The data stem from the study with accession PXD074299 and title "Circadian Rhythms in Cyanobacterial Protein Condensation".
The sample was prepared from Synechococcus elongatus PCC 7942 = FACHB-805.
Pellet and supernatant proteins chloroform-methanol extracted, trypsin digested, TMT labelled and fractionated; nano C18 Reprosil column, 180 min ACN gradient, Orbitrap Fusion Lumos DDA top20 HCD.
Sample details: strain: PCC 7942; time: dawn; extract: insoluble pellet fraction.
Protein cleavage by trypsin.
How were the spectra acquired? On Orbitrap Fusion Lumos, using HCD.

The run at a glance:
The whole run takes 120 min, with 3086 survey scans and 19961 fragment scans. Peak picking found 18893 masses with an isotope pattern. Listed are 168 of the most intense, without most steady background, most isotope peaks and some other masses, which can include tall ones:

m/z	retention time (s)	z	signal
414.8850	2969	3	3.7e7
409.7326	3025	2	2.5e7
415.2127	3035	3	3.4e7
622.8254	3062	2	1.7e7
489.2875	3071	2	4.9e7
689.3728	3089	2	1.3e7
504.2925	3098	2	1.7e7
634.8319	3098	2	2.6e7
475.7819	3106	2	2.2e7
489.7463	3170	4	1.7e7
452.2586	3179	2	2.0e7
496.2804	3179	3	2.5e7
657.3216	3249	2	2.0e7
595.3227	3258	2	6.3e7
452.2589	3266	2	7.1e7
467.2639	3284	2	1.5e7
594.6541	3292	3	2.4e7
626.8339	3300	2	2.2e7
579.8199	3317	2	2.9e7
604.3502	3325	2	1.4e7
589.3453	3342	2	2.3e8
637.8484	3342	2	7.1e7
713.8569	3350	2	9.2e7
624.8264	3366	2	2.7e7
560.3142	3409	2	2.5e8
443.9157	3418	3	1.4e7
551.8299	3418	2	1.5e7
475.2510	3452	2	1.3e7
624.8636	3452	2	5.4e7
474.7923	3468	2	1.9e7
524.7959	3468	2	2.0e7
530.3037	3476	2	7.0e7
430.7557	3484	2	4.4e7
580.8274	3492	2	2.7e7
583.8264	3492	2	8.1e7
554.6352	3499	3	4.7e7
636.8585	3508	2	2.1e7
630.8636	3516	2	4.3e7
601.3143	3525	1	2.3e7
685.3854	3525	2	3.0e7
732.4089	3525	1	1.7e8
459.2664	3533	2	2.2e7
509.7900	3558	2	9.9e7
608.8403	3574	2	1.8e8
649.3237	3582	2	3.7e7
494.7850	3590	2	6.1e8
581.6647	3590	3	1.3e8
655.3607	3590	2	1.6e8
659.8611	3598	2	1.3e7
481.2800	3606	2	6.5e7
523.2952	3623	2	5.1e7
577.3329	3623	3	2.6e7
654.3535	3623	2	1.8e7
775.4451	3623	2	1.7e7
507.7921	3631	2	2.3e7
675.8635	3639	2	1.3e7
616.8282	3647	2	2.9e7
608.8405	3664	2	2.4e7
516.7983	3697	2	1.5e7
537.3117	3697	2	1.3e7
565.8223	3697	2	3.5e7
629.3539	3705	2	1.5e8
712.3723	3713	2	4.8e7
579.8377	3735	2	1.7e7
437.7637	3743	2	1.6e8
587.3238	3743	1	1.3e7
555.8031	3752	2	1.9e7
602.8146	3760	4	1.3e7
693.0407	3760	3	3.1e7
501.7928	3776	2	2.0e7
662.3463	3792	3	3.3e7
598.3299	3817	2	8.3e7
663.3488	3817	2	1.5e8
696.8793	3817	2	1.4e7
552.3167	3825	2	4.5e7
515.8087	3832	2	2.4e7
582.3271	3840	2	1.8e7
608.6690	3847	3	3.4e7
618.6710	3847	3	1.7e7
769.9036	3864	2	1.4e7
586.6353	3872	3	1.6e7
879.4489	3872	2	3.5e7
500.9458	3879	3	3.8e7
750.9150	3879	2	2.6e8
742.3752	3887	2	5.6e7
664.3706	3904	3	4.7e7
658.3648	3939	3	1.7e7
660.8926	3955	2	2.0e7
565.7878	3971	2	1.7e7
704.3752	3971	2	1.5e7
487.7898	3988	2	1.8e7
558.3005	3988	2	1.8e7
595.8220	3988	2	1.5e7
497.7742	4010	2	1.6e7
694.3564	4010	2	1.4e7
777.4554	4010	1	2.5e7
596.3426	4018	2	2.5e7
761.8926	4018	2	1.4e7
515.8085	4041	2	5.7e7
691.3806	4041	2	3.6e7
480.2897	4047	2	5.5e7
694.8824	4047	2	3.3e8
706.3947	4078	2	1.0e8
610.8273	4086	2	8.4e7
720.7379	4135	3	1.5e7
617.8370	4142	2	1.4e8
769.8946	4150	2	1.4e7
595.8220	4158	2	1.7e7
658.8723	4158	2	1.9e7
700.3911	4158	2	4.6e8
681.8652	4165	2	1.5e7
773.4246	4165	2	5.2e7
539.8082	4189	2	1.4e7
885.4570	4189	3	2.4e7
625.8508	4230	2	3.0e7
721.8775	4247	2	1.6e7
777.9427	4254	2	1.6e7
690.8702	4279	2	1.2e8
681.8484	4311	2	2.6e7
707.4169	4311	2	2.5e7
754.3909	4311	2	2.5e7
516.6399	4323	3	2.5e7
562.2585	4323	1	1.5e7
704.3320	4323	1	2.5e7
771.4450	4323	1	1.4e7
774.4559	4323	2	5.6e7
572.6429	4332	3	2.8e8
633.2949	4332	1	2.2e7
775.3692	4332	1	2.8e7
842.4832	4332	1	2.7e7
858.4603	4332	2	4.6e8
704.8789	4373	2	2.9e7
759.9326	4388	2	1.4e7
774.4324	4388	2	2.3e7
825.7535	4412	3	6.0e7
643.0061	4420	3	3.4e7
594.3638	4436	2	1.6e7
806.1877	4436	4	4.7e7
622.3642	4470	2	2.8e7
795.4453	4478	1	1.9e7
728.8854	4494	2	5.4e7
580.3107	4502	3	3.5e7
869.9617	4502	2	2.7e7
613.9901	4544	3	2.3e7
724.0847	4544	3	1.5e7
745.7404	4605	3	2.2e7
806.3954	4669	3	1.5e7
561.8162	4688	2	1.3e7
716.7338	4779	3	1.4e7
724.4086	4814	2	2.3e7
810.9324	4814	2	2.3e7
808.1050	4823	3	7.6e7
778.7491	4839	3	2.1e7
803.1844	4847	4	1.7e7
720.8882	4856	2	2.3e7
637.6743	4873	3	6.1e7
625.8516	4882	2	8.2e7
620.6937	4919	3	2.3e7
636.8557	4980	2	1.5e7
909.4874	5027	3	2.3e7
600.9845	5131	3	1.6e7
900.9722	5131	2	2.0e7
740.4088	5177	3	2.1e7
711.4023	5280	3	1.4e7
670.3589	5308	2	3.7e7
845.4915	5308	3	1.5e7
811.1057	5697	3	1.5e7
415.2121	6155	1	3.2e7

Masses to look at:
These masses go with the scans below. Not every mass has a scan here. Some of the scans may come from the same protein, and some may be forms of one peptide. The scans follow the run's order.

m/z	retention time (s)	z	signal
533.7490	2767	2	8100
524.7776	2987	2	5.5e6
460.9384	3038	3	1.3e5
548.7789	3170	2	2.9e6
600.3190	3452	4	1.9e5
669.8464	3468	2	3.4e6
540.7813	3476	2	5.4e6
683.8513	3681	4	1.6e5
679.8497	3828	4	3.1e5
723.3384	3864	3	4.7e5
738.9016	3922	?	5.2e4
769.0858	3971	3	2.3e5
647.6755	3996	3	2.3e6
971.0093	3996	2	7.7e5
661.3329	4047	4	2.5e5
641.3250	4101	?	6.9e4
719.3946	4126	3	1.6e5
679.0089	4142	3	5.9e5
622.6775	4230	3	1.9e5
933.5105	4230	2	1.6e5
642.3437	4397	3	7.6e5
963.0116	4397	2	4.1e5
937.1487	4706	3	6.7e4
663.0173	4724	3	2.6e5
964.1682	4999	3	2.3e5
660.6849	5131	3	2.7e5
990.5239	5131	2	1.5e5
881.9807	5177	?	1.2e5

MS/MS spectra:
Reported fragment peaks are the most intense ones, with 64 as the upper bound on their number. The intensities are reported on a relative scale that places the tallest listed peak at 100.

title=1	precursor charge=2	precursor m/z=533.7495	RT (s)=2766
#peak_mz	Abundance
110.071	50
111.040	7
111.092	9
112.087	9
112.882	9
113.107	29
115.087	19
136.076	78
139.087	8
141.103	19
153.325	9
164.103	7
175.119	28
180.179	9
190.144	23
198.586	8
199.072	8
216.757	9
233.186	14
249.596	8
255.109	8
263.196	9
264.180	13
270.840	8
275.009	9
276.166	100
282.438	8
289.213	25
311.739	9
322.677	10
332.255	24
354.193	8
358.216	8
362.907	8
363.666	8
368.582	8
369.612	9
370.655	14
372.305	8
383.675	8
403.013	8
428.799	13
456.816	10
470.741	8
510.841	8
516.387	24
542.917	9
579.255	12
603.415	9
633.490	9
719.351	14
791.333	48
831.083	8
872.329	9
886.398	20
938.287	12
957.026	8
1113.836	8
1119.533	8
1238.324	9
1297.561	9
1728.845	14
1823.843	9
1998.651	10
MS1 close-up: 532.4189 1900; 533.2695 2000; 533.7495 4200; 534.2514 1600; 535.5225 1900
Annotation: no ion series assigned
Best hit: none found

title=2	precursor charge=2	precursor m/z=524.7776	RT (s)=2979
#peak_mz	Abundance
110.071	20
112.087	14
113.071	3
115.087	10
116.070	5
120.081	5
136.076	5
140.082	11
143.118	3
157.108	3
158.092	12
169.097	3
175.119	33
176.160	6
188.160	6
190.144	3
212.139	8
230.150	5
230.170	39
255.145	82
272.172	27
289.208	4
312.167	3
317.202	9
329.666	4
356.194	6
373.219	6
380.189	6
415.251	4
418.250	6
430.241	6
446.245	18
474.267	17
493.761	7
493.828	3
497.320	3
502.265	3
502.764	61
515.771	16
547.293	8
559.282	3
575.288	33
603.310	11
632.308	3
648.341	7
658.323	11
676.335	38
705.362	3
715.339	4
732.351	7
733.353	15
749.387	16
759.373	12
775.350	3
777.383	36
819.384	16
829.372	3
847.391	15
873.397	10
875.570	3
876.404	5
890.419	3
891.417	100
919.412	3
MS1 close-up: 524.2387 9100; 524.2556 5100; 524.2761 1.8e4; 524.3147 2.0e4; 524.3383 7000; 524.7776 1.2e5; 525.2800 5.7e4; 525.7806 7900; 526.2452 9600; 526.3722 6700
Annotation: y1 +R at 175.12; y2 +P at 272.17; y3 +T at 373.22; y4 +T at 474.27; y5 +E at 603.31; y6 +E at 732.35; b1 +(+229.16)-S at 317.20; b2 +E at 446.25; b3 +E at 575.29; b4 +T at 676.34; b5 +T at 777.38; y1-H2O at 157.11; y1-NH3 at 158.09; y2-NH3 at 255.15; y3-NH3 at 356.19; b4-H2O at 658.32; b5-H2O at 759.37; a1 at 289.21; a2 at 418.25; a3 at 547.29; a4 at 648.34; a5 at 749.39; p-H2O^2 at 515.77; imm. R-NH3 at 112.09; intact tag at 230.17
Best hit: (+229.16)-SEETTPR
Estimated probability: 0.99
Protein: Uncharacterized protein (Synpcc7942_1674, Q31ML5)

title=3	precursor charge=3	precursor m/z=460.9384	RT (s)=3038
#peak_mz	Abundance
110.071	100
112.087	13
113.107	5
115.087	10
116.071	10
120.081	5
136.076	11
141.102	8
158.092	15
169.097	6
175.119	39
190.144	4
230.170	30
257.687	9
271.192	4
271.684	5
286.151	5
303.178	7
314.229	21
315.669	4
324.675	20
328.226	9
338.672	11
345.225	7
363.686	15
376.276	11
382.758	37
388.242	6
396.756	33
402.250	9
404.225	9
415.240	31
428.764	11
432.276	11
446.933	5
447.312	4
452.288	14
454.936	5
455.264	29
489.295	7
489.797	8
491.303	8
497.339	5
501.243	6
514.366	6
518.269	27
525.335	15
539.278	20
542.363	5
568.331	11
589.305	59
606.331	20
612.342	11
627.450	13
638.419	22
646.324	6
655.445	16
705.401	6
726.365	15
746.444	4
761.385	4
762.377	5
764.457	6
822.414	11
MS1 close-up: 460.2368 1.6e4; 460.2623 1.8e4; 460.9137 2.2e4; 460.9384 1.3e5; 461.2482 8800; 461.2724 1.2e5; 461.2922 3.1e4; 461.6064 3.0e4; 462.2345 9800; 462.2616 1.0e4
Annotation: y1 +R at 175.12; y3 +GA at 303.18; y4 +T at 404.23; y5 +N at 518.27; y6 +A at 589.31; y7 +H at 726.37; y7^2 at 363.69; b3 +(+229.16)-RGV at 542.36; b3^2 at 271.68; b4 +L at 655.45; b4^2 at 328.23; b5^2 +H at 396.76; b6^2 +A at 432.28; b7^2 +N at 489.30; b9^2 +TG at 568.33; y1-NH3 at 158.09; y3-NH3 at 286.15; y5-NH3 at 501.24; b3-NH3 at 525.34; b4-NH3 at 638.42; b5-NH3^2 at 388.24; a3 at 514.37; a4 at 627.45; p-H2O^3 at 454.94; p-NH3^3 at 455.26; imm. H at 110.07; imm. R-NH3 at 112.09; intact tag at 230.17; b7^2+i at 489.80
Best hit: (+229.16)-RGVLHANTGAR
Estimated probability: 0.99
Protein: Small ribosomal subunit protein bS20 (rpsT, Q31N19)

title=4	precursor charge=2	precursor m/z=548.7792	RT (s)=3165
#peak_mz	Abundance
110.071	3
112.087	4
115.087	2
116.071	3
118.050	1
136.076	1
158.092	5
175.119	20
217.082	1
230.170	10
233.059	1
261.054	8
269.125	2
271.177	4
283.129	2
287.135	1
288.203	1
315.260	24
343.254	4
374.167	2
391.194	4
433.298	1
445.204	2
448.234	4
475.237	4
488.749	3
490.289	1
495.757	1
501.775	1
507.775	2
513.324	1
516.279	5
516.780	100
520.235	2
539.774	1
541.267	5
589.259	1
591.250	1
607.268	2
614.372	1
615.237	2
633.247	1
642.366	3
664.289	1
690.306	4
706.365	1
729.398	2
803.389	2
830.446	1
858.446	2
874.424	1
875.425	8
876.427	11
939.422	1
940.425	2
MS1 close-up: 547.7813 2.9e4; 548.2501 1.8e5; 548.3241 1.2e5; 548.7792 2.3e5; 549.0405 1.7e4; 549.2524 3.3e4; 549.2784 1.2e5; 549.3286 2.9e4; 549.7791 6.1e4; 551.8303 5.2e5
Annotation: y1 +R at 175.12; y3 +SE at 391.19; y4 +E at 520.24; y5 +S at 607.27; b1 +(+229.16)-I at 343.25; b2 +M(+15.99) at 490.29; b4 +SE at 706.37; y1-NH3 at 158.09; y2-NH3 at 287.14; y3-NH3 at 374.17; y5-H2O at 589.26; y6-CH4SO at 690.31; b3-CH4SO at 513.32; b4-CH4SO at 642.37; b5-CH4SO at 729.40; b6-CH4SO at 858.45; a1 at 315.26; p-CH4SO^2 at 516.78; p-H2O^2 at 539.77; imm. R-NH3 at 112.09; intact tag at 230.17
Best hit: (+229.16)-IM(+15.99)SESER
Estimated probability: 0.99
Protein: Ribonuclease, Rne/Rng family (Synpcc7942_0878, Q31PW1)

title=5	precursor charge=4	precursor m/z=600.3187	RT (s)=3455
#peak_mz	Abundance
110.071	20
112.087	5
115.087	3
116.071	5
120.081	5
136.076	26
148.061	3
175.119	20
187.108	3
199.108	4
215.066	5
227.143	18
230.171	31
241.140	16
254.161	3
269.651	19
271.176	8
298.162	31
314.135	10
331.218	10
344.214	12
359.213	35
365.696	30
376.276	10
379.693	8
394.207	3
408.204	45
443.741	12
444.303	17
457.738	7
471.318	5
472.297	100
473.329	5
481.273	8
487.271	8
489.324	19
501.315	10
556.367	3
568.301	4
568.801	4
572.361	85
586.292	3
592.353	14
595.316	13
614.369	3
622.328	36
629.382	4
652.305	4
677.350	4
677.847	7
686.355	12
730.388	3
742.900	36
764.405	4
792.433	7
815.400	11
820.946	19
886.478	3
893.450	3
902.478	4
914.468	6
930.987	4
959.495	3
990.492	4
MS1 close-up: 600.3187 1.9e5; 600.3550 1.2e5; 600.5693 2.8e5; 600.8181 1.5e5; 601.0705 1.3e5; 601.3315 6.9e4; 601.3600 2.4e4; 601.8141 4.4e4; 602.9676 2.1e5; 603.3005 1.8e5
Annotation: y1 +K(+229.16) at 376.28; y3 +SE at 592.35; y5 +GN(+0.98) at 764.41; y6 +E at 893.45; y7 +P at 990.49; y9^2 +PR at 622.33; y10^2 +Q at 686.36; y11^2 +I at 742.90; y12^2 +V at 792.43; y13^2 +G at 820.95; y14^2 +Y at 902.48; y15^2 +G at 930.99; y16^2 +G at 959.50; b1 +(+229.16)-N at 344.21; b2 +H at 481.27; b2^2 at 241.14; b3^2 +G at 269.65; b4 +G at 595.32; b4^2 at 298.16; b5^2 +Y at 379.69; b6 +G at 815.40; b6^2 at 408.20; b7 +V at 914.47; b7^2 at 457.74; y10-H2O^2 at 677.35; y10-NH3^2 at 677.85; a7 at 886.48; int(PR) at 254.16; int(PRPEGN(+0.98)) at 652.31; imm. H at 110.07; imm. R-NH3 at 112.09; imm. Y at 136.08; intact tag at 230.17
Best hit: (+229.16)-NHGGYGVIQPRPEGN(+0.98)SEK(+229.16)
Estimated probability: 0.98
Protein: Ribosome hibernation promoting factor (hpf, Q31KN7)

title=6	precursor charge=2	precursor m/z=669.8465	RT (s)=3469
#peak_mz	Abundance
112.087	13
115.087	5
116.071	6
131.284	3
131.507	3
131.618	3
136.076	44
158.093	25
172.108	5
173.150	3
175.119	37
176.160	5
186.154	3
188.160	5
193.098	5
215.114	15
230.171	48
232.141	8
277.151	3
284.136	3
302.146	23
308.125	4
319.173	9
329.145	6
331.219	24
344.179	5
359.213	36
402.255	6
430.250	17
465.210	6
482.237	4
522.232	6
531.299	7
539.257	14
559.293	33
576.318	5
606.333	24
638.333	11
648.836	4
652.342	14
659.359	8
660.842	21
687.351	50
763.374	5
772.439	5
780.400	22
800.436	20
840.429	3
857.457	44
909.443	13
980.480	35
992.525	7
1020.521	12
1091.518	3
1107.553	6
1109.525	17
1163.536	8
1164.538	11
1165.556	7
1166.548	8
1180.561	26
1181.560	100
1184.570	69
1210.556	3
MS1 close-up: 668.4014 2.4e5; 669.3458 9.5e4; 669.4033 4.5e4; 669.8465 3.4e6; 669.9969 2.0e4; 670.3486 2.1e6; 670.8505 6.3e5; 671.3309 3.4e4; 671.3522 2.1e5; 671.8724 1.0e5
Annotation: y1 +R at 175.12; y2 +G at 232.14; y3 +S at 319.17; y4 +Y at 482.24; y5 +G at 539.26; y6 +L at 652.34; y7 +Q at 780.40; y8 +E at 909.44; y9 +A at 980.48; b1 +(+229.16)-E at 359.21; b2 +A at 430.25; b3 +E at 559.29; b4 +Q at 687.35; b5 +L at 800.44; b6 +G at 857.46; b7 +Y at 1020.52; b8 +S at 1107.55; y1-NH3 at 158.09; y2-NH3 at 215.11; y3-NH3 at 302.15; y4-NH3 at 465.21; y5-NH3 at 522.23; y7-NH3 at 763.37; b6-NH3 at 840.43; a1 at 331.22; a2 at 402.26; a3 at 531.30; a4 at 659.36; a5 at 772.44; a7 at 992.53; p-H2O^2 at 660.84; int(GYS) at 308.13; int(AEQ) at 329.15; imm. R-NH3 at 112.09; imm. Y at 136.08; intact tag at 230.17
Best hit: (+229.16)-EAEQLGYSGR
Estimated probability: 0.99
Protein: site-specific DNA-methyltransferase (adenine-specific) (Synpcc7942_1060, Q31PC9)

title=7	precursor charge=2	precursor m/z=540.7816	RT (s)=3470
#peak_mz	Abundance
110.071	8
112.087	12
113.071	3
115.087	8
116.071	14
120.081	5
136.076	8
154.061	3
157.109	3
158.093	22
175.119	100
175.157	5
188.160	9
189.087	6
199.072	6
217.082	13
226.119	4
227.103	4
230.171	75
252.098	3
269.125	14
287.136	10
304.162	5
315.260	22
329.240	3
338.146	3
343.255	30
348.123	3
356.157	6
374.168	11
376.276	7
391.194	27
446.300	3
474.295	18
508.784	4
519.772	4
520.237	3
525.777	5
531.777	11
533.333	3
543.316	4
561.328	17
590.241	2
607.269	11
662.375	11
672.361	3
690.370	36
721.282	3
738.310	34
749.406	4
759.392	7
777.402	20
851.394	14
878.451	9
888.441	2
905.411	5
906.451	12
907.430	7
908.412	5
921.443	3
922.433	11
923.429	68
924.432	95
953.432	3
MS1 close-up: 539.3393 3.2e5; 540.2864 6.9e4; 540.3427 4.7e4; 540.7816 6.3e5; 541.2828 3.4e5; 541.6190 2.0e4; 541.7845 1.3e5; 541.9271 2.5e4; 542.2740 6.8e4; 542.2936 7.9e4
Relative to scan 4, this peptide measures about 16.00 Da lighter. The peaks in common include scan 4's b1, y1, y3, y4 and y5. Moved by the same mass: scan 4's b2 to 474.30, b4 to 690.37.
Annotation: y1 +R at 175.12; y2 +E at 304.16; y3 +S at 391.19; y4 +E at 520.24; y5 +S at 607.27; y6 +M at 738.31; b1 +(+229.16)-I at 343.26; b2 +M at 474.30; b3 +S at 561.33; b4 +E at 690.37; b5 +S at 777.40; b6 +E at 906.45; y1-H2O at 157.11; y1-NH3 at 158.09; y2-NH3 at 287.14; y3-NH3 at 374.17; y5-NH3 at 590.24; y6-NH3 at 721.28; b3-H2O at 543.32; b4-H2O at 672.36; b5-H2O at 759.39; b6-H2O at 888.44; a1 at 315.26; a2 at 446.30; a3 at 533.33; a4 at 662.38; a5 at 749.41; a6 at 878.45; p-H2O^2 at 531.78; int(SE-CO) at 189.09; int(SE-H2O) at 199.07; int(SE) at 217.08; int(MSE) at 348.12; imm. R-NH3 at 112.09; intact tag at 230.17
Best hit: (+229.16)-IMSESER
Estimated probability: 0.99
Protein: Ribonuclease, Rne/Rng family (Synpcc7942_0878, Q31PW1)

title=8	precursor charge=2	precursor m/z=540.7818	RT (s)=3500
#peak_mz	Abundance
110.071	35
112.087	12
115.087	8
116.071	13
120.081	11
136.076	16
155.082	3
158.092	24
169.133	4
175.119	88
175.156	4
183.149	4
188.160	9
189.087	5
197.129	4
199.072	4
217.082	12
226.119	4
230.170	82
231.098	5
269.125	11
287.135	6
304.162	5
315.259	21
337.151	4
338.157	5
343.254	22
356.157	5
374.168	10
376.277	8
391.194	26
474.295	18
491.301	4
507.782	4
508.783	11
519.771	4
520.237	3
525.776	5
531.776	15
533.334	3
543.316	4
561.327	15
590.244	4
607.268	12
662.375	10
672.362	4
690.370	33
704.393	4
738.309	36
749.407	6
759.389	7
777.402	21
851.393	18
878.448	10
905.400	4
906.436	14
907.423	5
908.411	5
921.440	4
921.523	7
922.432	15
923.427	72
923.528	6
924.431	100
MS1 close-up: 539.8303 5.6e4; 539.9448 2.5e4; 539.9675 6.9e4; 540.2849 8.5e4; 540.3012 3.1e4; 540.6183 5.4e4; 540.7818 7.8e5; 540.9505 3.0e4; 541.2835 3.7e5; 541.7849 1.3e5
Same precursor as scan 7 and at about the same time. Shared peaks include that scan's b5, b6, y1, y2, y3, y4, y5 and y6.
Annotation: y1 +R at 175.12; y2 +E at 304.16; y3 +S at 391.19; y4 +E at 520.24; y5 +S at 607.27; y6 +M at 738.31; b1 +(+229.16)-I at 343.25; b2 +M at 474.30; b3 +S at 561.33; b4 +E at 690.37; b5 +S at 777.40; b6 +E at 906.44; y1-NH3 at 158.09; y2-NH3 at 287.14; y3-NH3 at 374.17; y5-NH3 at 590.24; b3-H2O at 543.32; b4-H2O at 672.36; b5-H2O at 759.39; a1 at 315.26; a3 at 533.33; a4 at 662.38; a5 at 749.41; a6 at 878.45; p-H2O^2 at 531.78; int(SE-CO) at 189.09; int(SE-H2O) at 199.07; int(SE) at 217.08; imm. R-NH3 at 112.09; intact tag at 230.17
Best hit: (+229.16)-IMSESER
Estimated probability: 0.99
Protein: Ribonuclease, Rne/Rng family (Synpcc7942_0878, Q31PW1)

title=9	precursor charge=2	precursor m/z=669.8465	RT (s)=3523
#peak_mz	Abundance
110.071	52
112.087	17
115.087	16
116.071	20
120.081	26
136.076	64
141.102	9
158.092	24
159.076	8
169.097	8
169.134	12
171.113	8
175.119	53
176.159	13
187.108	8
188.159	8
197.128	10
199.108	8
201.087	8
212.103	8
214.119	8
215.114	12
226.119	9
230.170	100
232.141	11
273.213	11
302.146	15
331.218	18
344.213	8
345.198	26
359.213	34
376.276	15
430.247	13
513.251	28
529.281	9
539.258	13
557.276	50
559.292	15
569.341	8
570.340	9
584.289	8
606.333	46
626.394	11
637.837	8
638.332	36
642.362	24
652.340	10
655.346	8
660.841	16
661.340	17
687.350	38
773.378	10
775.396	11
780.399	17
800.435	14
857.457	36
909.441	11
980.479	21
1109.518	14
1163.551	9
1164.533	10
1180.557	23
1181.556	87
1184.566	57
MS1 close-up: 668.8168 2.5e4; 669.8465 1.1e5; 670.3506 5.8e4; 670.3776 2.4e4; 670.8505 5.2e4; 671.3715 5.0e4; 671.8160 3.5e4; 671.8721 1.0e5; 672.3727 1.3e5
The same precursor as scan 6. Recurring here: scan 6's b6, y1, y2, y5, y6, y7, y8 and y9.
Annotation: y1 +R at 175.12; y2 +G at 232.14; y5 +GYS at 539.26; y6 +L at 652.34; y7 +Q at 780.40; y8 +E at 909.44; y9 +A at 980.48; b1 +(+229.16)-E at 359.21; b2 +A at 430.25; b3 +E at 559.29; b4 +Q at 687.35; b5 +L at 800.44; b6 +G at 857.46; y1-NH3 at 158.09; y2-NH3 at 215.11; y3-NH3 at 302.15; a1 at 331.22; p-H2O^2 at 660.84; imm. R-NH3 at 112.09; imm. Y at 136.08; intact tag at 230.17; p-H2O^2+i at 661.34
Best hit: (+229.16)-EAEQLGYSGR
Estimated probability: 0.99
Protein: site-specific DNA-methyltransferase (adenine-specific) (Synpcc7942_1060, Q31PC9)

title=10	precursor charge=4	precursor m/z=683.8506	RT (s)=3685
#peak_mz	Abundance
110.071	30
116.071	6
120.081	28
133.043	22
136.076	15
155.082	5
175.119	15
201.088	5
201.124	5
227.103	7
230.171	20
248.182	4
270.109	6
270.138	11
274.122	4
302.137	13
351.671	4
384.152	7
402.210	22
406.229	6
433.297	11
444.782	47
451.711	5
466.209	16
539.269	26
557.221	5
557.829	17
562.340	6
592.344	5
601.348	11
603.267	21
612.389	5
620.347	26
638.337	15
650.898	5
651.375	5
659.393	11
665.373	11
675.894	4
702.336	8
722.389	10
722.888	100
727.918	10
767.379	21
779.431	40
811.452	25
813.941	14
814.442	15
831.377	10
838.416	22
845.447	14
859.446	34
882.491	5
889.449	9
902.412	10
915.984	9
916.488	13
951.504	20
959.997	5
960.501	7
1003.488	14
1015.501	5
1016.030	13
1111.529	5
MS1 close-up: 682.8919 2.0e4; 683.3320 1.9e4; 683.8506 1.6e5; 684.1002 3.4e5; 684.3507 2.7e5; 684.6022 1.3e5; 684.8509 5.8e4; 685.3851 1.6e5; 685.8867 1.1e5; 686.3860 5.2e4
Annotation: y1 +R at 175.12; y4 +GSM(+15.99) at 466.21; y5 +H at 603.27; y5^2 at 302.14; y6 +V at 702.34; y6^2 at 351.67; y7 +E at 831.38; y8 +A at 902.41; y8^2 at 451.71; y9 +L at 1015.50; b4^2 at 444.78; b6^2 +PE at 557.83; b7^2 +S at 601.35; b8^2 +Q at 665.37; b9^2 +D at 722.89; b10^2 +L at 779.43; b11^2 +C(+57.02) at 859.45; b12^2 +L at 915.98; b13^2 +A at 951.50; b14^2 +E at 1016.03; y4-CH4SO at 402.21; y5-CH4SO at 539.27; y5-CH4SO^2 at 270.14; y6-CH4SO at 638.34; y7-CH4SO at 767.38; y8-CH4SO at 838.42; y10-CH4SO at 1111.53; b7-H2O^2 at 592.34; int(AE) at 201.09; int(PE) at 227.10; int(LC(+57.02)) at 274.12; int(PESQD) at 557.22; imm. H at 110.07; imm. C(cam) at 133.04; intact tag at 230.17; b12^2+i at 916.49
Best hit: (+229.16)-TAEK(+229.16)PESQDLC(+57.02)LAEVHGSM(+15.99)R
Estimated probability: 0.99
Protein: tRNA-specific 2-thiouridylase MnmA (mnmA, Q31N30)

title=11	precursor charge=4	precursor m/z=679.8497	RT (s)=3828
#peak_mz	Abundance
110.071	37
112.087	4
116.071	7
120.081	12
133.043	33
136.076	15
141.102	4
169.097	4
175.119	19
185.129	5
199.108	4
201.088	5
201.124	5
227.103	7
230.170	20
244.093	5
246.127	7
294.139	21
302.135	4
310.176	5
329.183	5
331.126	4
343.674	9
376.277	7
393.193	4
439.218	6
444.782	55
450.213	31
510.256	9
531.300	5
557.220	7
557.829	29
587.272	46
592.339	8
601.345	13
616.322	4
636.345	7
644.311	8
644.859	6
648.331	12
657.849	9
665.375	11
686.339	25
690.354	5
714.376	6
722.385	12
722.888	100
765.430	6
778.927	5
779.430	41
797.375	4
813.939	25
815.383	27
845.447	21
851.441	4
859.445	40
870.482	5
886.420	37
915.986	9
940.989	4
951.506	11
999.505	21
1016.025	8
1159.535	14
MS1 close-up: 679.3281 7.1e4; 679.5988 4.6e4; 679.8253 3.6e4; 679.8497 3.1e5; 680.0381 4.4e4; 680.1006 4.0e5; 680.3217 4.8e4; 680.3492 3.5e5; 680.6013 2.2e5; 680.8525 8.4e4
Against scan 10, the neutral mass is about 16.00 Da lighter. The peaks in common include scan 10's b8^2, b9^2, b10^2, b11^2, b12^2, b13^2, b14^2 and y1. Shifted by that mass, divided by the ion's charge: scan 10's y4 to 450.21, y5 to 587.27, y5^2 to 294.14, y6 to 686.34, y6^2 to 343.67.
Annotation: y1 +R at 175.12; y3 +SM at 393.19; y4 +G at 450.21; y5 +H at 587.27; y5^2 at 294.14; y6 +V at 686.34; y6^2 at 343.67; y7 +E at 815.38; y8 +A at 886.42; y9 +L at 999.51; y10 +C(+57.02) at 1159.54; b3 +(+229.16)-TAE at 531.30; b4^2 +K(+229.16) at 444.78; b6^2 +PE at 557.83; b7^2 +S at 601.35; b8^2 +Q at 665.38; b9^2 +D at 722.89; b10^2 +L at 779.43; b11^2 +C(+57.02) at 859.45; b12^2 +L at 915.99; b13^2 +A at 951.51; b14^2 +E at 1016.03; y7-H2O at 797.38; b7-H2O^2 at 592.34; b9-NH3^2 at 714.38; int(LA) at 185.13; int(PE-CO) at 199.11; int(AE) at 201.09; int(PE) at 227.10; int(QD) at 244.09; int(SQD) at 331.13; int(PESQD) at 557.22; imm. H at 110.07; imm. R-NH3 at 112.09; imm. C(cam) at 133.04; intact tag at 230.17
Best hit: (+229.16)-TAEK(+229.16)PESQDLC(+57.02)LAEVHGSMR
Estimated probability: 0.99
Protein: tRNA-specific 2-thiouridylase MnmA (mnmA, Q31N30)

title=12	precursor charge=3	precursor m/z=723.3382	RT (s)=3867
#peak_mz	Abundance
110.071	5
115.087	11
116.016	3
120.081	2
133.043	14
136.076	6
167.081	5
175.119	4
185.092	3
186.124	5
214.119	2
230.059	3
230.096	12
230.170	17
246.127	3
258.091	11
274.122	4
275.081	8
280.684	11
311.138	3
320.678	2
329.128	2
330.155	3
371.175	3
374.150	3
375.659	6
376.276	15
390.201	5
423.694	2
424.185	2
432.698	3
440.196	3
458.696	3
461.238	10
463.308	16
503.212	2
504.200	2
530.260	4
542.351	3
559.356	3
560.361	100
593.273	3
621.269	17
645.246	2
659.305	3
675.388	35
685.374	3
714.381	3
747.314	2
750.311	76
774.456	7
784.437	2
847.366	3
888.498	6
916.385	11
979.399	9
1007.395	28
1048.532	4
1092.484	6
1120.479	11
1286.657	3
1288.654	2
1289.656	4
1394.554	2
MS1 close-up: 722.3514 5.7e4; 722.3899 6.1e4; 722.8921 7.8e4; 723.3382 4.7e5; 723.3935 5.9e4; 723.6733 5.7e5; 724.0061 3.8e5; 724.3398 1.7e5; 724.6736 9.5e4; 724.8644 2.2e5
Annotation: y1 +K(+229.16) at 376.28; y2 +S at 463.31; y3 +P at 560.36; y3^2 at 280.68; y4 +D at 675.39; y5 +V at 774.46; y6 +N at 888.50; y7 +C(+57.02) at 1048.53; b1 +(+229.16)-C(+57.02) at 390.20; b2 +A at 461.24; b3 +C(+57.02) at 621.27; b4 +E at 750.31; b5 +P at 847.37; b6 +C(+57.02) at 1007.40; b7 +L at 1120.48; b9 +C(+57.02)N at 1394.55; y3-H2O at 542.35; a3 at 593.27; a6 at 979.40; a7 at 1092.48; int(PS-H2O) at 167.08; int(PS) at 185.09; int(NV-CO) at 186.12; int(NV) at 214.12; int(PC(+57.02)-CO) at 230.10; int(C(+57.02)L-CO) at 246.13; int(PC(+57.02)) at 258.09; int(C(+57.02)L) at 274.12; int(C(+57.02)N) at 275.08; int(PC(+57.02)L) at 371.18; int(C(+57.02)NV) at 374.15; int(PC(+57.02)LC(+57.02)N) at 645.25; imm. C(cam) at 133.04; intact tag at 230.17
Best hit: (+229.16)-C(+57.02)AC(+57.02)EPC(+57.02)LC(+57.02)NVDPSK(+229.16)
Estimated probability: 0.99
Protein: Metallothionein (smtA, P30331)

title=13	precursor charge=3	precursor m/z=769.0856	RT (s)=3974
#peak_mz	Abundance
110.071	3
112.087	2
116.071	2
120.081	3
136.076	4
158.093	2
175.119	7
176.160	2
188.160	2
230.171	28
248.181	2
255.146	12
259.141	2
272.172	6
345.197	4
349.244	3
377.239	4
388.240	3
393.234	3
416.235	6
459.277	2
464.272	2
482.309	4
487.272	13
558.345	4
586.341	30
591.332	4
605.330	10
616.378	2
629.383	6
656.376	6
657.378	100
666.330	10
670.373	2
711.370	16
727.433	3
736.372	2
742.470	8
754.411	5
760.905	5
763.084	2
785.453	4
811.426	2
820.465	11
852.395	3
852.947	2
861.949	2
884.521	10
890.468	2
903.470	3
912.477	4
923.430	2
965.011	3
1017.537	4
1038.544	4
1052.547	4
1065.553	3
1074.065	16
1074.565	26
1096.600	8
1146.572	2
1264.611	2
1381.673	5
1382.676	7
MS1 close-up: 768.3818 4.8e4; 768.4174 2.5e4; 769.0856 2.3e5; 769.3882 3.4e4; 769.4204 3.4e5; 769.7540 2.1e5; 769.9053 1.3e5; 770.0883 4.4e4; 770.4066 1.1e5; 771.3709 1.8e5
Annotation: y1 +R at 175.12; y2 +P at 272.17; y4 +PI at 482.31; y7 +TTT at 785.45; y7^2 at 393.23; y8 +V at 884.52; y10 +PD at 1096.60; y11^2 +K(+229.16) at 727.43; y13^2 +GE at 820.47; y16^2 +SSN(+0.98) at 965.01; b1 +(+229.16)-F at 377.24; b2 +S at 464.27; b4 +SN(+0.98) at 666.33; b6 +GE at 852.40; b7^2 +K(+229.16) at 605.33; b9^2 +PD at 711.37; b10^2 +V at 760.91; b11^2 +T at 811.43; b12^2 +T at 861.95; b13^2 +T at 912.48; b15^2 +PI at 1017.54; y1-NH3 at 158.09; y2-NH3 at 255.15; b12-H2O^2 at 852.95; b13-H2O^2 at 903.47; a1 at 349.24; p-H2O^3 at 763.08; imm. R-NH3 at 112.09; imm. F at 120.08; intact tag at 230.17
Best hit: (+229.16)-FSSN(+0.98)GEK(+229.16)PDVTTTPIPR
Estimated probability: 0.98
Protein: Elongator protein 3/MiaB/NifB (Synpcc7942_1621, Q31MR8)

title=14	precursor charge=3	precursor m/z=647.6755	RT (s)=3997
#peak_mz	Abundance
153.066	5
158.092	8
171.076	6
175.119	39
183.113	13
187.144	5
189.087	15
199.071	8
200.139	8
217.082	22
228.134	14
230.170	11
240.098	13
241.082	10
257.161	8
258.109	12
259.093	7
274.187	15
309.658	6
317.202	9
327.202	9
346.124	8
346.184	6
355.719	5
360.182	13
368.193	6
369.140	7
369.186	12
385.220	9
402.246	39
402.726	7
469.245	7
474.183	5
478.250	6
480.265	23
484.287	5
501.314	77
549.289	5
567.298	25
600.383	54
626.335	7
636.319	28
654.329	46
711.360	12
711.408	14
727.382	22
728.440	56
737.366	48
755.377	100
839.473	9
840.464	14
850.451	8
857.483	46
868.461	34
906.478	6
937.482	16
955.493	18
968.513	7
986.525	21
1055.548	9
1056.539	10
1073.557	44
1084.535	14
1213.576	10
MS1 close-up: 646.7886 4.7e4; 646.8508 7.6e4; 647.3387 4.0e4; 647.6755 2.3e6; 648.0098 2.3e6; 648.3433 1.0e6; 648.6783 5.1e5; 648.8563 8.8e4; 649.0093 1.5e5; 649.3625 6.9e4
Annotation: y1 +R at 175.12; y2 +V at 274.19; y3 +Q at 402.25; y4 +V at 501.31; y5 +V at 600.38; y6 +Q at 728.44; y7 +E at 857.48; y8 +E at 986.53; y9 +S at 1073.56; b1 +(+229.16)-S at 317.20; b2 +Y at 480.27; b3 +S at 567.30; b4 +S at 654.33; b5 +T at 755.38; b6 +L at 868.46; b7 +S at 955.49; b8 +E at 1084.54; b9 +E at 1213.58; y1-NH3 at 158.09; y2-NH3 at 257.16; y3-NH3 at 385.22; y4-NH3 at 484.29; y6-NH3 at 711.41; y7-H2O at 839.47; y7-NH3 at 840.46; y8-H2O at 968.51; y9-H2O at 1055.55; y9-NH3 at 1056.54; b3-H2O at 549.29; b4-H2O at 636.32; b5-H2O at 737.37; b6-H2O at 850.45; b7-H2O at 937.48; a4 at 626.34; a5 at 727.38; int(ST-H2O) at 171.08; int(ST) at 189.09; int(SE-H2O) at 199.07; int(QV-CO) at 200.14; int(SE) at 217.08; int(QV) at 228.13; int(EQ-H2O) at 240.10; int(EE-H2O) at 241.08; int(EQ) at 258.11; int(EE) at 259.09; int(QVV) at 327.20; int(SEE) at 346.12; int(SEEQ) at 474.18; intact tag at 230.17
Best hit: (+229.16)-SYSSTLSEEQVVQVR
Estimated probability: 0.99
Protein: Translation initiation factor IF-2 (infB, Q31LL9)

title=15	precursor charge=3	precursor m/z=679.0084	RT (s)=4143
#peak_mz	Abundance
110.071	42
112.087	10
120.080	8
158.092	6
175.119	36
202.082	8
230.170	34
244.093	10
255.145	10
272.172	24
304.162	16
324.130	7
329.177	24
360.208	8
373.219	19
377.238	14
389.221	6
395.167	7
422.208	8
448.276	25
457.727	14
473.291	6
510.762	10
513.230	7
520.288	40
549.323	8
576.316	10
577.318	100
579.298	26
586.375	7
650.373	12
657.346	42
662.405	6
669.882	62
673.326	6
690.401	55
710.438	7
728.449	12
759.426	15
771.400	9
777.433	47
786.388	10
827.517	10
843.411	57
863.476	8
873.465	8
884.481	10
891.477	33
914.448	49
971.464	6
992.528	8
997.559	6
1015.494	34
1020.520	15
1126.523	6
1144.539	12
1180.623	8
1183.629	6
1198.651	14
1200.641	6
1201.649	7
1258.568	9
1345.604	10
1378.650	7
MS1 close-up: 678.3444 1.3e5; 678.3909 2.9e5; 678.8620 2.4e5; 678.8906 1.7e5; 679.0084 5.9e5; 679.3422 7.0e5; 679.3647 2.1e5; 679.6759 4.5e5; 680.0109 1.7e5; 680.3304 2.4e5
Annotation: y1 +R at 175.12; y2 +P at 272.17; y3 +T at 373.22; y4 +F at 520.29; y5 +H at 657.35; y5^2 at 329.18; y6 +E at 786.39; y7 +G at 843.41; y7^2 at 422.21; y8 +A at 914.45; y8^2 at 457.73; y9 +T at 1015.49; y10 +E at 1144.54; y12 +SN at 1345.60; b1 +(+229.16)-F at 377.24; b2 +A at 448.28; b3 +E at 577.32; b4 +L at 690.40; b5 +S at 777.43; b6 +N at 891.48; b7 +E at 1020.52; y1-NH3 at 158.09; y2-NH3 at 255.15; y10-H2O at 1126.52; b5-H2O at 759.43; b6-H2O at 873.47; a3 at 549.32; a4 at 662.41; a6 at 863.48; a7 at 992.53; int(SN) at 202.08; int(NE) at 244.09; int(GEH) at 324.13; int(AGEH) at 395.17; imm. H at 110.07; imm. R-NH3 at 112.09; imm. F at 120.08; intact tag at 230.17
Best hit: (+229.16)-FAELSNETAGEHFTPR
Estimated probability: 0.99
Protein: site-specific DNA-methyltransferase (adenine-specific) (Synpcc7942_1060, Q31PC9)

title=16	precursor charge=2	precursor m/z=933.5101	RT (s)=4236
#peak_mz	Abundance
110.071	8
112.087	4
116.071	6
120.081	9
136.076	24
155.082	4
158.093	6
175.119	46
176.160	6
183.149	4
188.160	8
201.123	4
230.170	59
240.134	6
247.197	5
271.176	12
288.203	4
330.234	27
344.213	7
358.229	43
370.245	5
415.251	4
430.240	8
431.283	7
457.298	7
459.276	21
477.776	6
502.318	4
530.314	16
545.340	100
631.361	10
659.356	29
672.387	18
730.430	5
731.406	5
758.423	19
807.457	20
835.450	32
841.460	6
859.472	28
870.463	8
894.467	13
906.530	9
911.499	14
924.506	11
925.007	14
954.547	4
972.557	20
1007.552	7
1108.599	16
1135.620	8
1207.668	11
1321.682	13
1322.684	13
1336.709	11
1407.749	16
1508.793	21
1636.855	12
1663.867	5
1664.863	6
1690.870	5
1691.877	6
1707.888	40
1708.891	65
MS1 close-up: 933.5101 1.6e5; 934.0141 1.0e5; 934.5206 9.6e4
Annotation: y1 +R at 175.12; y2 +I at 288.20; y5 +GTV at 545.34; y7 +AN(+0.98) at 731.41; y8 +Y at 894.47; y9 +I at 1007.55; y10 +T at 1108.60; y11 +V at 1207.67; y12 +E at 1336.71; y13 +A at 1407.75; y14 +T at 1508.79; b1 +(+229.16)-Q at 358.23; b2 +T at 459.28; b3 +A at 530.31; b4 +E at 659.36; b5 +V at 758.42; b6 +T at 859.47; b7 +I at 972.56; b8 +Y at 1135.62; b10 +AN(+0.98) at 1321.68; y1-NH3 at 158.09; y2-NH3 at 271.18; y3-NH3 at 370.25; b6-H2O at 841.46; b7-H2O at 954.55; a1 at 330.23; a2 at 431.28; a3 at 502.32; a4 at 631.36; a5 at 730.43; p-H2O^2 at 924.51; p-NH3^2 at 925.01; int(VT) at 201.12; imm. R-NH3 at 112.09; imm. Y at 136.08; intact tag at 230.17; b10+i at 1322.68
Best hit: (+229.16)-QTAEVTIYAN(+0.98)GTVIR
Estimated probability: 0.99
Protein: Ribosome hibernation promoting factor (hpf, Q31KN7)

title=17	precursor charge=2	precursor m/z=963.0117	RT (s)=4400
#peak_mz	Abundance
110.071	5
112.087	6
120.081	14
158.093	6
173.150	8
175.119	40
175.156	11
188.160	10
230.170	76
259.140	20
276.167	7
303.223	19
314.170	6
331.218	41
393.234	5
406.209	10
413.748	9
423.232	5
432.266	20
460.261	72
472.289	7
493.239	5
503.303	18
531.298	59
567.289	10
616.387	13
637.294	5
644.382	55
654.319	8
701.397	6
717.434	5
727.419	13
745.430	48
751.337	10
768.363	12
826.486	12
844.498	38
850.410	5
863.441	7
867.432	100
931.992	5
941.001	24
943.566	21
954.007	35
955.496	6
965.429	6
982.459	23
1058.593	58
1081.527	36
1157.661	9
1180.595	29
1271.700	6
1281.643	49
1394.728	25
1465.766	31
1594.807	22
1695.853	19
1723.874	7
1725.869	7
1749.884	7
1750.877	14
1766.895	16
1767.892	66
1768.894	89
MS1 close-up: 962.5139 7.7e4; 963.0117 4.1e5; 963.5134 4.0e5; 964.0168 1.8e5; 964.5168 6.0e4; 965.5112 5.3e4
Annotation: y1 +R at 175.12; y2 +T at 276.17; y3 +F at 423.23; y5 +GS at 567.29; y6 +S at 654.32; y7 +N at 768.36; y8 +V at 867.43; y9 +D at 982.46; y10 +V at 1081.53; y11 +V at 1180.60; y12 +T at 1281.64; y13 +L at 1394.73; y14 +A at 1465.77; y15 +E at 1594.81; b1 +(+229.16)-T at 331.22; b2 +E at 460.26; b3 +A at 531.30; b4 +L at 644.38; b5 +T at 745.43; b6 +V at 844.50; b7 +V at 943.57; b8 +D at 1058.59; b9 +V at 1157.66; b10 +N at 1271.70; y1-NH3 at 158.09; y2-NH3 at 259.14; y3-NH3 at 406.21; y4-NH3 at 493.24; y6-NH3 at 637.29; y7-NH3 at 751.34; y8-NH3 at 850.41; y9-NH3 at 965.43; b5-H2O at 727.42; b6-H2O at 826.49; a1 at 303.22; a2 at 432.27; a3 at 503.30; a4 at 616.39; a5 at 717.43; p-H2O^2 at 954.01; int(EAL) at 314.17; imm. R-NH3 at 112.09; imm. F at 120.08; intact tag at 230.17
Best hit: (+229.16)-TEALTVVDVNSGSFTR
Estimated probability: 0.99
Protein: Ribonuclease, Rne/Rng family (Synpcc7942_0878, Q31PW1)

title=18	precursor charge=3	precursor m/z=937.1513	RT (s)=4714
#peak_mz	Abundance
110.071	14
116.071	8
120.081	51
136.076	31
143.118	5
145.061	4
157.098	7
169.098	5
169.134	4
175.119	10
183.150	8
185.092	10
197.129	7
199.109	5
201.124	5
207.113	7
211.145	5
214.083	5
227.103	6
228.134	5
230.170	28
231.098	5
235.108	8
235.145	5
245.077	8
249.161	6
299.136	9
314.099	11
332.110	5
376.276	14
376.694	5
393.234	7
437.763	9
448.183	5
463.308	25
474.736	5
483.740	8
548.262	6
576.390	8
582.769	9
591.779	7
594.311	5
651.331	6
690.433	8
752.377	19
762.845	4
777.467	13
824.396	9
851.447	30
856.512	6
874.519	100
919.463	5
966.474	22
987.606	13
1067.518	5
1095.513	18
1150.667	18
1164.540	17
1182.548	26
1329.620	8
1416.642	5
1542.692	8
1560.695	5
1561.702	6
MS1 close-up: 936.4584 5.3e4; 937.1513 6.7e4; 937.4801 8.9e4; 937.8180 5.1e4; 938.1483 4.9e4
Annotation: y1 +K(+229.16) at 376.28; y2 +S at 463.31; y3 +L at 576.39; y4 +N at 690.43; y5 +S at 777.47; y6 +P at 874.52; y6^2 at 437.76; y7 +L at 987.61; y8 +Y at 1150.67; b1 +(+229.16)-Y at 393.23; b3 +SN at 594.31; b4 +G at 651.33; b5 +T at 752.38; b6 +V at 851.45; b7 +D at 966.47; b8 +E at 1095.51; b9 +S at 1182.55; b10 +F at 1329.62; b11 +S at 1416.64; b13 +GS at 1560.70; y6-H2O at 856.51; b9-H2O at 1164.54; b13-H2O at 1542.69; a8 at 1067.52; int(SG) at 145.06; int(PS-CO) at 157.10; int(LP-CO) at 183.15; int(PS) at 185.09; int(TV) at 201.12; int(SF-CO) at 207.11; int(LP) at 211.15; int(NL) at 228.13; int(SF) at 235.11; int(DE) at 245.08; int(PSN) at 299.14; int(DES-H2O) at 314.10; int(DES) at 332.11; imm. F at 120.08; imm. Y at 136.08; intact tag at 230.17; b13+i at 1561.70
Best hit: (+229.16)-YSNGTVDESFSGSVYLPSNLSK(+229.16)
Estimated probability: 0.99
Protein: Uncharacterized protein (Synpcc7942_0318, Q31RG9)

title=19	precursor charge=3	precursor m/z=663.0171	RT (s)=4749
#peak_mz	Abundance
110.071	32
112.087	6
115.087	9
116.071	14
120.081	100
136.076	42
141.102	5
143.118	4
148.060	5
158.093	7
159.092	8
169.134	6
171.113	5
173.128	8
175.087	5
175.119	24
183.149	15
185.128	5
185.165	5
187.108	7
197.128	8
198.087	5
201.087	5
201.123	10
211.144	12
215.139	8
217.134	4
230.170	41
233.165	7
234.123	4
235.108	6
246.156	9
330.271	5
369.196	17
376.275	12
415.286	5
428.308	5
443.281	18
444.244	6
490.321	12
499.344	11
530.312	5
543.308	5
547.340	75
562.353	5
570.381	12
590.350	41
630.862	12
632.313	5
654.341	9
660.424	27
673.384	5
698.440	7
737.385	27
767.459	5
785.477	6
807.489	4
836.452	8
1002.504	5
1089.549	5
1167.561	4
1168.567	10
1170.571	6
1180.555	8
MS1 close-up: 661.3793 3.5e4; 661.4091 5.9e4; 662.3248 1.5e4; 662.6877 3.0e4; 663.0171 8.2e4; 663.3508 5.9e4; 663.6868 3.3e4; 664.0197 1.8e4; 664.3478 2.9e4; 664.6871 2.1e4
Annotation: y1 +K(+229.16) at 376.28; y2 +N at 490.32; y3 +G at 547.34; y4 +I at 660.42; y5 +F at 807.49; b3 +(+229.16)-GGV at 443.28; b4 +F at 590.35; b5 +M(+15.99) at 737.39; b6 +V at 836.45; b9 +DDN at 1180.56; y3-NH3 at 530.31; b5-CH4SO at 673.38; b8-CH4SO at 1002.50; a3 at 415.29; a4 at 562.35; int(IG-CO) at 143.12; int(IG) at 171.11; imm. F at 120.08; intact tag at 230.17
Best hit: (+229.16)-GGVFM(+15.99)VDDNFIGNK(+229.16)
Estimated probability: 0.99
Protein: Elongator protein 3/MiaB/NifB (Synpcc7942_1621, Q31MR8)

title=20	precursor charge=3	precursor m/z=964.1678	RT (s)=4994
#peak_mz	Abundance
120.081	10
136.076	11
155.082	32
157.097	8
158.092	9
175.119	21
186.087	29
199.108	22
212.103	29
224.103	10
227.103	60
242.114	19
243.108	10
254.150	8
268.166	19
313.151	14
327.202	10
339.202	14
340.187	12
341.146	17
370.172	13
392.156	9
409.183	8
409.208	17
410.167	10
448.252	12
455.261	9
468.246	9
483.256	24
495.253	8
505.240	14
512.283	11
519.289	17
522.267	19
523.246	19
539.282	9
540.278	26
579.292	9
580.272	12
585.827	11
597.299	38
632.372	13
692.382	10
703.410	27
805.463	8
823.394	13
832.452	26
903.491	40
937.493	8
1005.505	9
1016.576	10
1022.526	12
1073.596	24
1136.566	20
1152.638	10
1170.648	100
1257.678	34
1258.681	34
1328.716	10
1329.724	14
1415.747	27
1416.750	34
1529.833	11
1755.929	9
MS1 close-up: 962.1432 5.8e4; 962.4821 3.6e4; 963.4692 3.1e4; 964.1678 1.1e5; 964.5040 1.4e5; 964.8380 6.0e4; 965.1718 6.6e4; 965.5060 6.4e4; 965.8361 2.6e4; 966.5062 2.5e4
Annotation: y1 +R at 175.12; y4 +ATT at 448.25; y5 +A at 519.29; y6 +L at 632.37; y7 +A at 703.41; y8 +E at 832.45; y9 +A at 903.49; y10 +L at 1016.58; y11 +G at 1073.60; y12 +P at 1170.65; y12^2 at 585.83; y13 +S at 1257.68; y14 +A at 1328.72; y15 +S at 1415.75; b2 +NA at 186.09; b3 +G at 243.11; b6 +PSL at 540.28; b11 at 1022.53; b12 +N at 1136.57; y12-H2O at 1152.64; b5-H2O at 409.18; b5-NH3 at 410.17; b6-H2O at 522.27; b6-NH3 at 523.25; b11-NH3 at 1005.51; a2 at 158.09; a6 at 512.28; int(GP) at 155.08; int(PE-CO) at 199.11; int(PN) at 212.10; int(GPS-H2O) at 224.10; int(PE) at 227.10; int(GPS) at 242.11; int(PGL) at 268.17; int(PNT) at 313.15; int(ALAA) at 327.20; int(PGLA) at 339.20; int(PEI) at 340.19; int(NPE) at 341.15; int(PNTG) at 370.17; int(PGLAE) at 468.25; int(PNTGI) at 483.26; int(PGLAEA) at 539.28; int(PNTGIN) at 597.30; y13+i at 1258.68; y14+i at 1329.72; y15+i at 1416.75
Best hit: NAGPSLPNTGINPEISASPGLAEALAATTR
Estimated probability: 0.99
Protein: Ribonuclease, Rne/Rng family (Synpcc7942_0878, Q31PW1)

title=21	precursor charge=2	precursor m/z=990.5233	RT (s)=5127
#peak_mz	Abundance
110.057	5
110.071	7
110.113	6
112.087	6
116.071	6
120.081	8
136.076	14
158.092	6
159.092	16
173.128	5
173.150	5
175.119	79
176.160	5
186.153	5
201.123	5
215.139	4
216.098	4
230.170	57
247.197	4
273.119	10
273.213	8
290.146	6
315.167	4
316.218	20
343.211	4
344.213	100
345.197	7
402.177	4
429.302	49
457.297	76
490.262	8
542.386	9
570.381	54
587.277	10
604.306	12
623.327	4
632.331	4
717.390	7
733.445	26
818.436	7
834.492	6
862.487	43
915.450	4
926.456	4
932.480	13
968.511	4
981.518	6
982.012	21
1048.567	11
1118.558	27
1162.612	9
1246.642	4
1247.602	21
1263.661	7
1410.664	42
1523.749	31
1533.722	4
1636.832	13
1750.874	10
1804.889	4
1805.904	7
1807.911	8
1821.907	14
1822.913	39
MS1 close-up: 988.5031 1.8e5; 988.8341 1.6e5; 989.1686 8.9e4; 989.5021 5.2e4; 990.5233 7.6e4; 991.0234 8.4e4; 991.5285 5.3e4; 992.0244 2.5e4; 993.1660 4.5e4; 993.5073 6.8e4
Annotation: y1 +R at 175.12; y2 +D at 290.15; y4 +SI at 490.26; y5 +N at 604.31; y6 +I at 717.39; y7 +T at 818.44; y8 +N at 932.48; y9 +W at 1118.56; y10 +E at 1247.60; y11 +Y at 1410.66; y12 +I at 1523.75; y13 +I at 1636.83; b1 +(+229.16)-N at 344.21; b2 +I at 457.30; b3 +I at 570.38; b4 +Y at 733.45; b5 +E at 862.49; b6 +W at 1048.57; b7 +N at 1162.61; b8 +T at 1263.66; y1-NH3 at 158.09; y2-NH3 at 273.12; y5-NH3 at 587.28; y8-NH3 at 915.45; b8-NH3 at 1246.64; a1 at 316.22; a2 at 429.30; a3 at 542.39; a5 at 834.49; p-H2O^2 at 981.52; p-NH3^2 at 982.01; int(SI-CO) at 173.13; int(SI) at 201.12; int(TI) at 215.14; int(NT) at 216.10; int(INS) at 315.17; int(WNT) at 402.18; imm. R-NH3 at 112.09; imm. Y at 136.08; imm. W at 159.09; intact tag at 230.17
Best hit: (+229.16)-NIIYEWNTINSIDR
Estimated probability: 0.99
Protein: ANL58 (Synpcc7942_B2655, Q8KUT3)

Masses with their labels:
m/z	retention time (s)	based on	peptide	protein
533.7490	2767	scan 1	unlabelled	-
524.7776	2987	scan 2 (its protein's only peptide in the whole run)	(+229.16)-SEETTPR	Uncharacterized protein (Q31ML5) (rests on one peptide)
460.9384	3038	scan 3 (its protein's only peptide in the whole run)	(+229.16)-RGVLHANTGAR	rpsT (rests on one peptide)
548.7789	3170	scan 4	(+229.16)-IM(+15.99)SESER	Ribonuclease, Rne/Rng family (Q31PW1)
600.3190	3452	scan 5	(+229.16)-NHGGYGVIQPRPEGN(+0.98)SEK(+229.16)	hpf
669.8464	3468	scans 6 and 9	(+229.16)-EAEQLGYSGR	site-specific DNA-methyltransferase (adenine-specific) (Q31PC9)
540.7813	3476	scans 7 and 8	(+229.16)-IMSESER	Ribonuclease, Rne/Rng family (Q31PW1)
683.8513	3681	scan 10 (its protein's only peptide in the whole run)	(+229.16)-TAEK(+229.16)PESQDLC(+57.02)LAEVHGSM(+15.99)R	mnmA (rests on one peptide)
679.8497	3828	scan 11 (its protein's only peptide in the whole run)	(+229.16)-TAEK(+229.16)PESQDLC(+57.02)LAEVHGSMR	mnmA (rests on one peptide)
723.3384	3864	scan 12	(+229.16)-C(+57.02)AC(+57.02)EPC(+57.02)LC(+57.02)NVDPSK(+229.16)	smtA
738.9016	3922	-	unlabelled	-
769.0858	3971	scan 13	(+229.16)-FSSN(+0.98)GEK(+229.16)PDVTTTPIPR	Elongator protein 3/MiaB/NifB (Q31MR8)
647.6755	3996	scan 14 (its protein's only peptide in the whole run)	(+229.16)-SYSSTLSEEQVVQVR	infB (rests on one peptide)
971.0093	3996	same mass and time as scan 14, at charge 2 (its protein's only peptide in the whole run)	(+229.16)-SYSSTLSEEQVVQVR	infB (rests on one peptide)
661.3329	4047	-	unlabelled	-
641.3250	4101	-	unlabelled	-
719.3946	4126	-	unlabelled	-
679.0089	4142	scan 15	(+229.16)-FAELSNETAGEHFTPR	site-specific DNA-methyltransferase (adenine-specific) (Q31PC9)
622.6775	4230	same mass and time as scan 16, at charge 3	(+229.16)-QTAEVTIYAN(+0.98)GTVIR	hpf
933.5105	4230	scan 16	(+229.16)-QTAEVTIYAN(+0.98)GTVIR	hpf
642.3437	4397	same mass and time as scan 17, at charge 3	(+229.16)-TEALTVVDVNSGSFTR	Ribonuclease, Rne/Rng family (Q31PW1)
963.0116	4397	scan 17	(+229.16)-TEALTVVDVNSGSFTR	Ribonuclease, Rne/Rng family (Q31PW1)
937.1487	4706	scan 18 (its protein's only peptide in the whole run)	(+229.16)-YSNGTVDESFSGSVYLPSNLSK(+229.16)	Uncharacterized protein (Q31RG9) (rests on one peptide)
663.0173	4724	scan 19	(+229.16)-GGVFM(+15.99)VDDNFIGNK(+229.16)	Elongator protein 3/MiaB/NifB (Q31MR8)
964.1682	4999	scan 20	NAGPSLPNTGINPEISASPGLAEALAATTR	Ribonuclease, Rne/Rng family (Q31PW1)
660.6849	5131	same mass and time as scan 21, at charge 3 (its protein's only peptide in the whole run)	(+229.16)-NIIYEWNTINSIDR	ANL58 (Q8KUT3) (rests on one peptide)
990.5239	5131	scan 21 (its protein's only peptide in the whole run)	(+229.16)-NIIYEWNTINSIDR	ANL58 (Q8KUT3) (rests on one peptide)
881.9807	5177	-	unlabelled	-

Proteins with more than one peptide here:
- Scans 4, 7, 8, 17 and 20: 3 peptides of Ribonuclease, Rne/Rng family (Synpcc7942_0878, Q31PW1). These scans cover residues 188-194, 343-358 and 560-589 of its 808 residues.
- Scans 5 and 16: 2 peptides of Ribosome hibernation promoting factor (hpf, Q31KN7). These scans cover residues 54-68 and 180-197 of its 207 residues.
- Scans 6, 9 and 15: 2 peptides of site-specific DNA-methyltransferase (adenine-specific) (Synpcc7942_1060, Q31PC9). These scans cover residues 259-274 and 396-405 of its 675 residues.
- Scans 13 and 19: 2 peptides of Elongator protein 3/MiaB/NifB (Synpcc7942_1621, Q31MR8). These scans cover residues 142-158 and 217-230 of its 522 residues.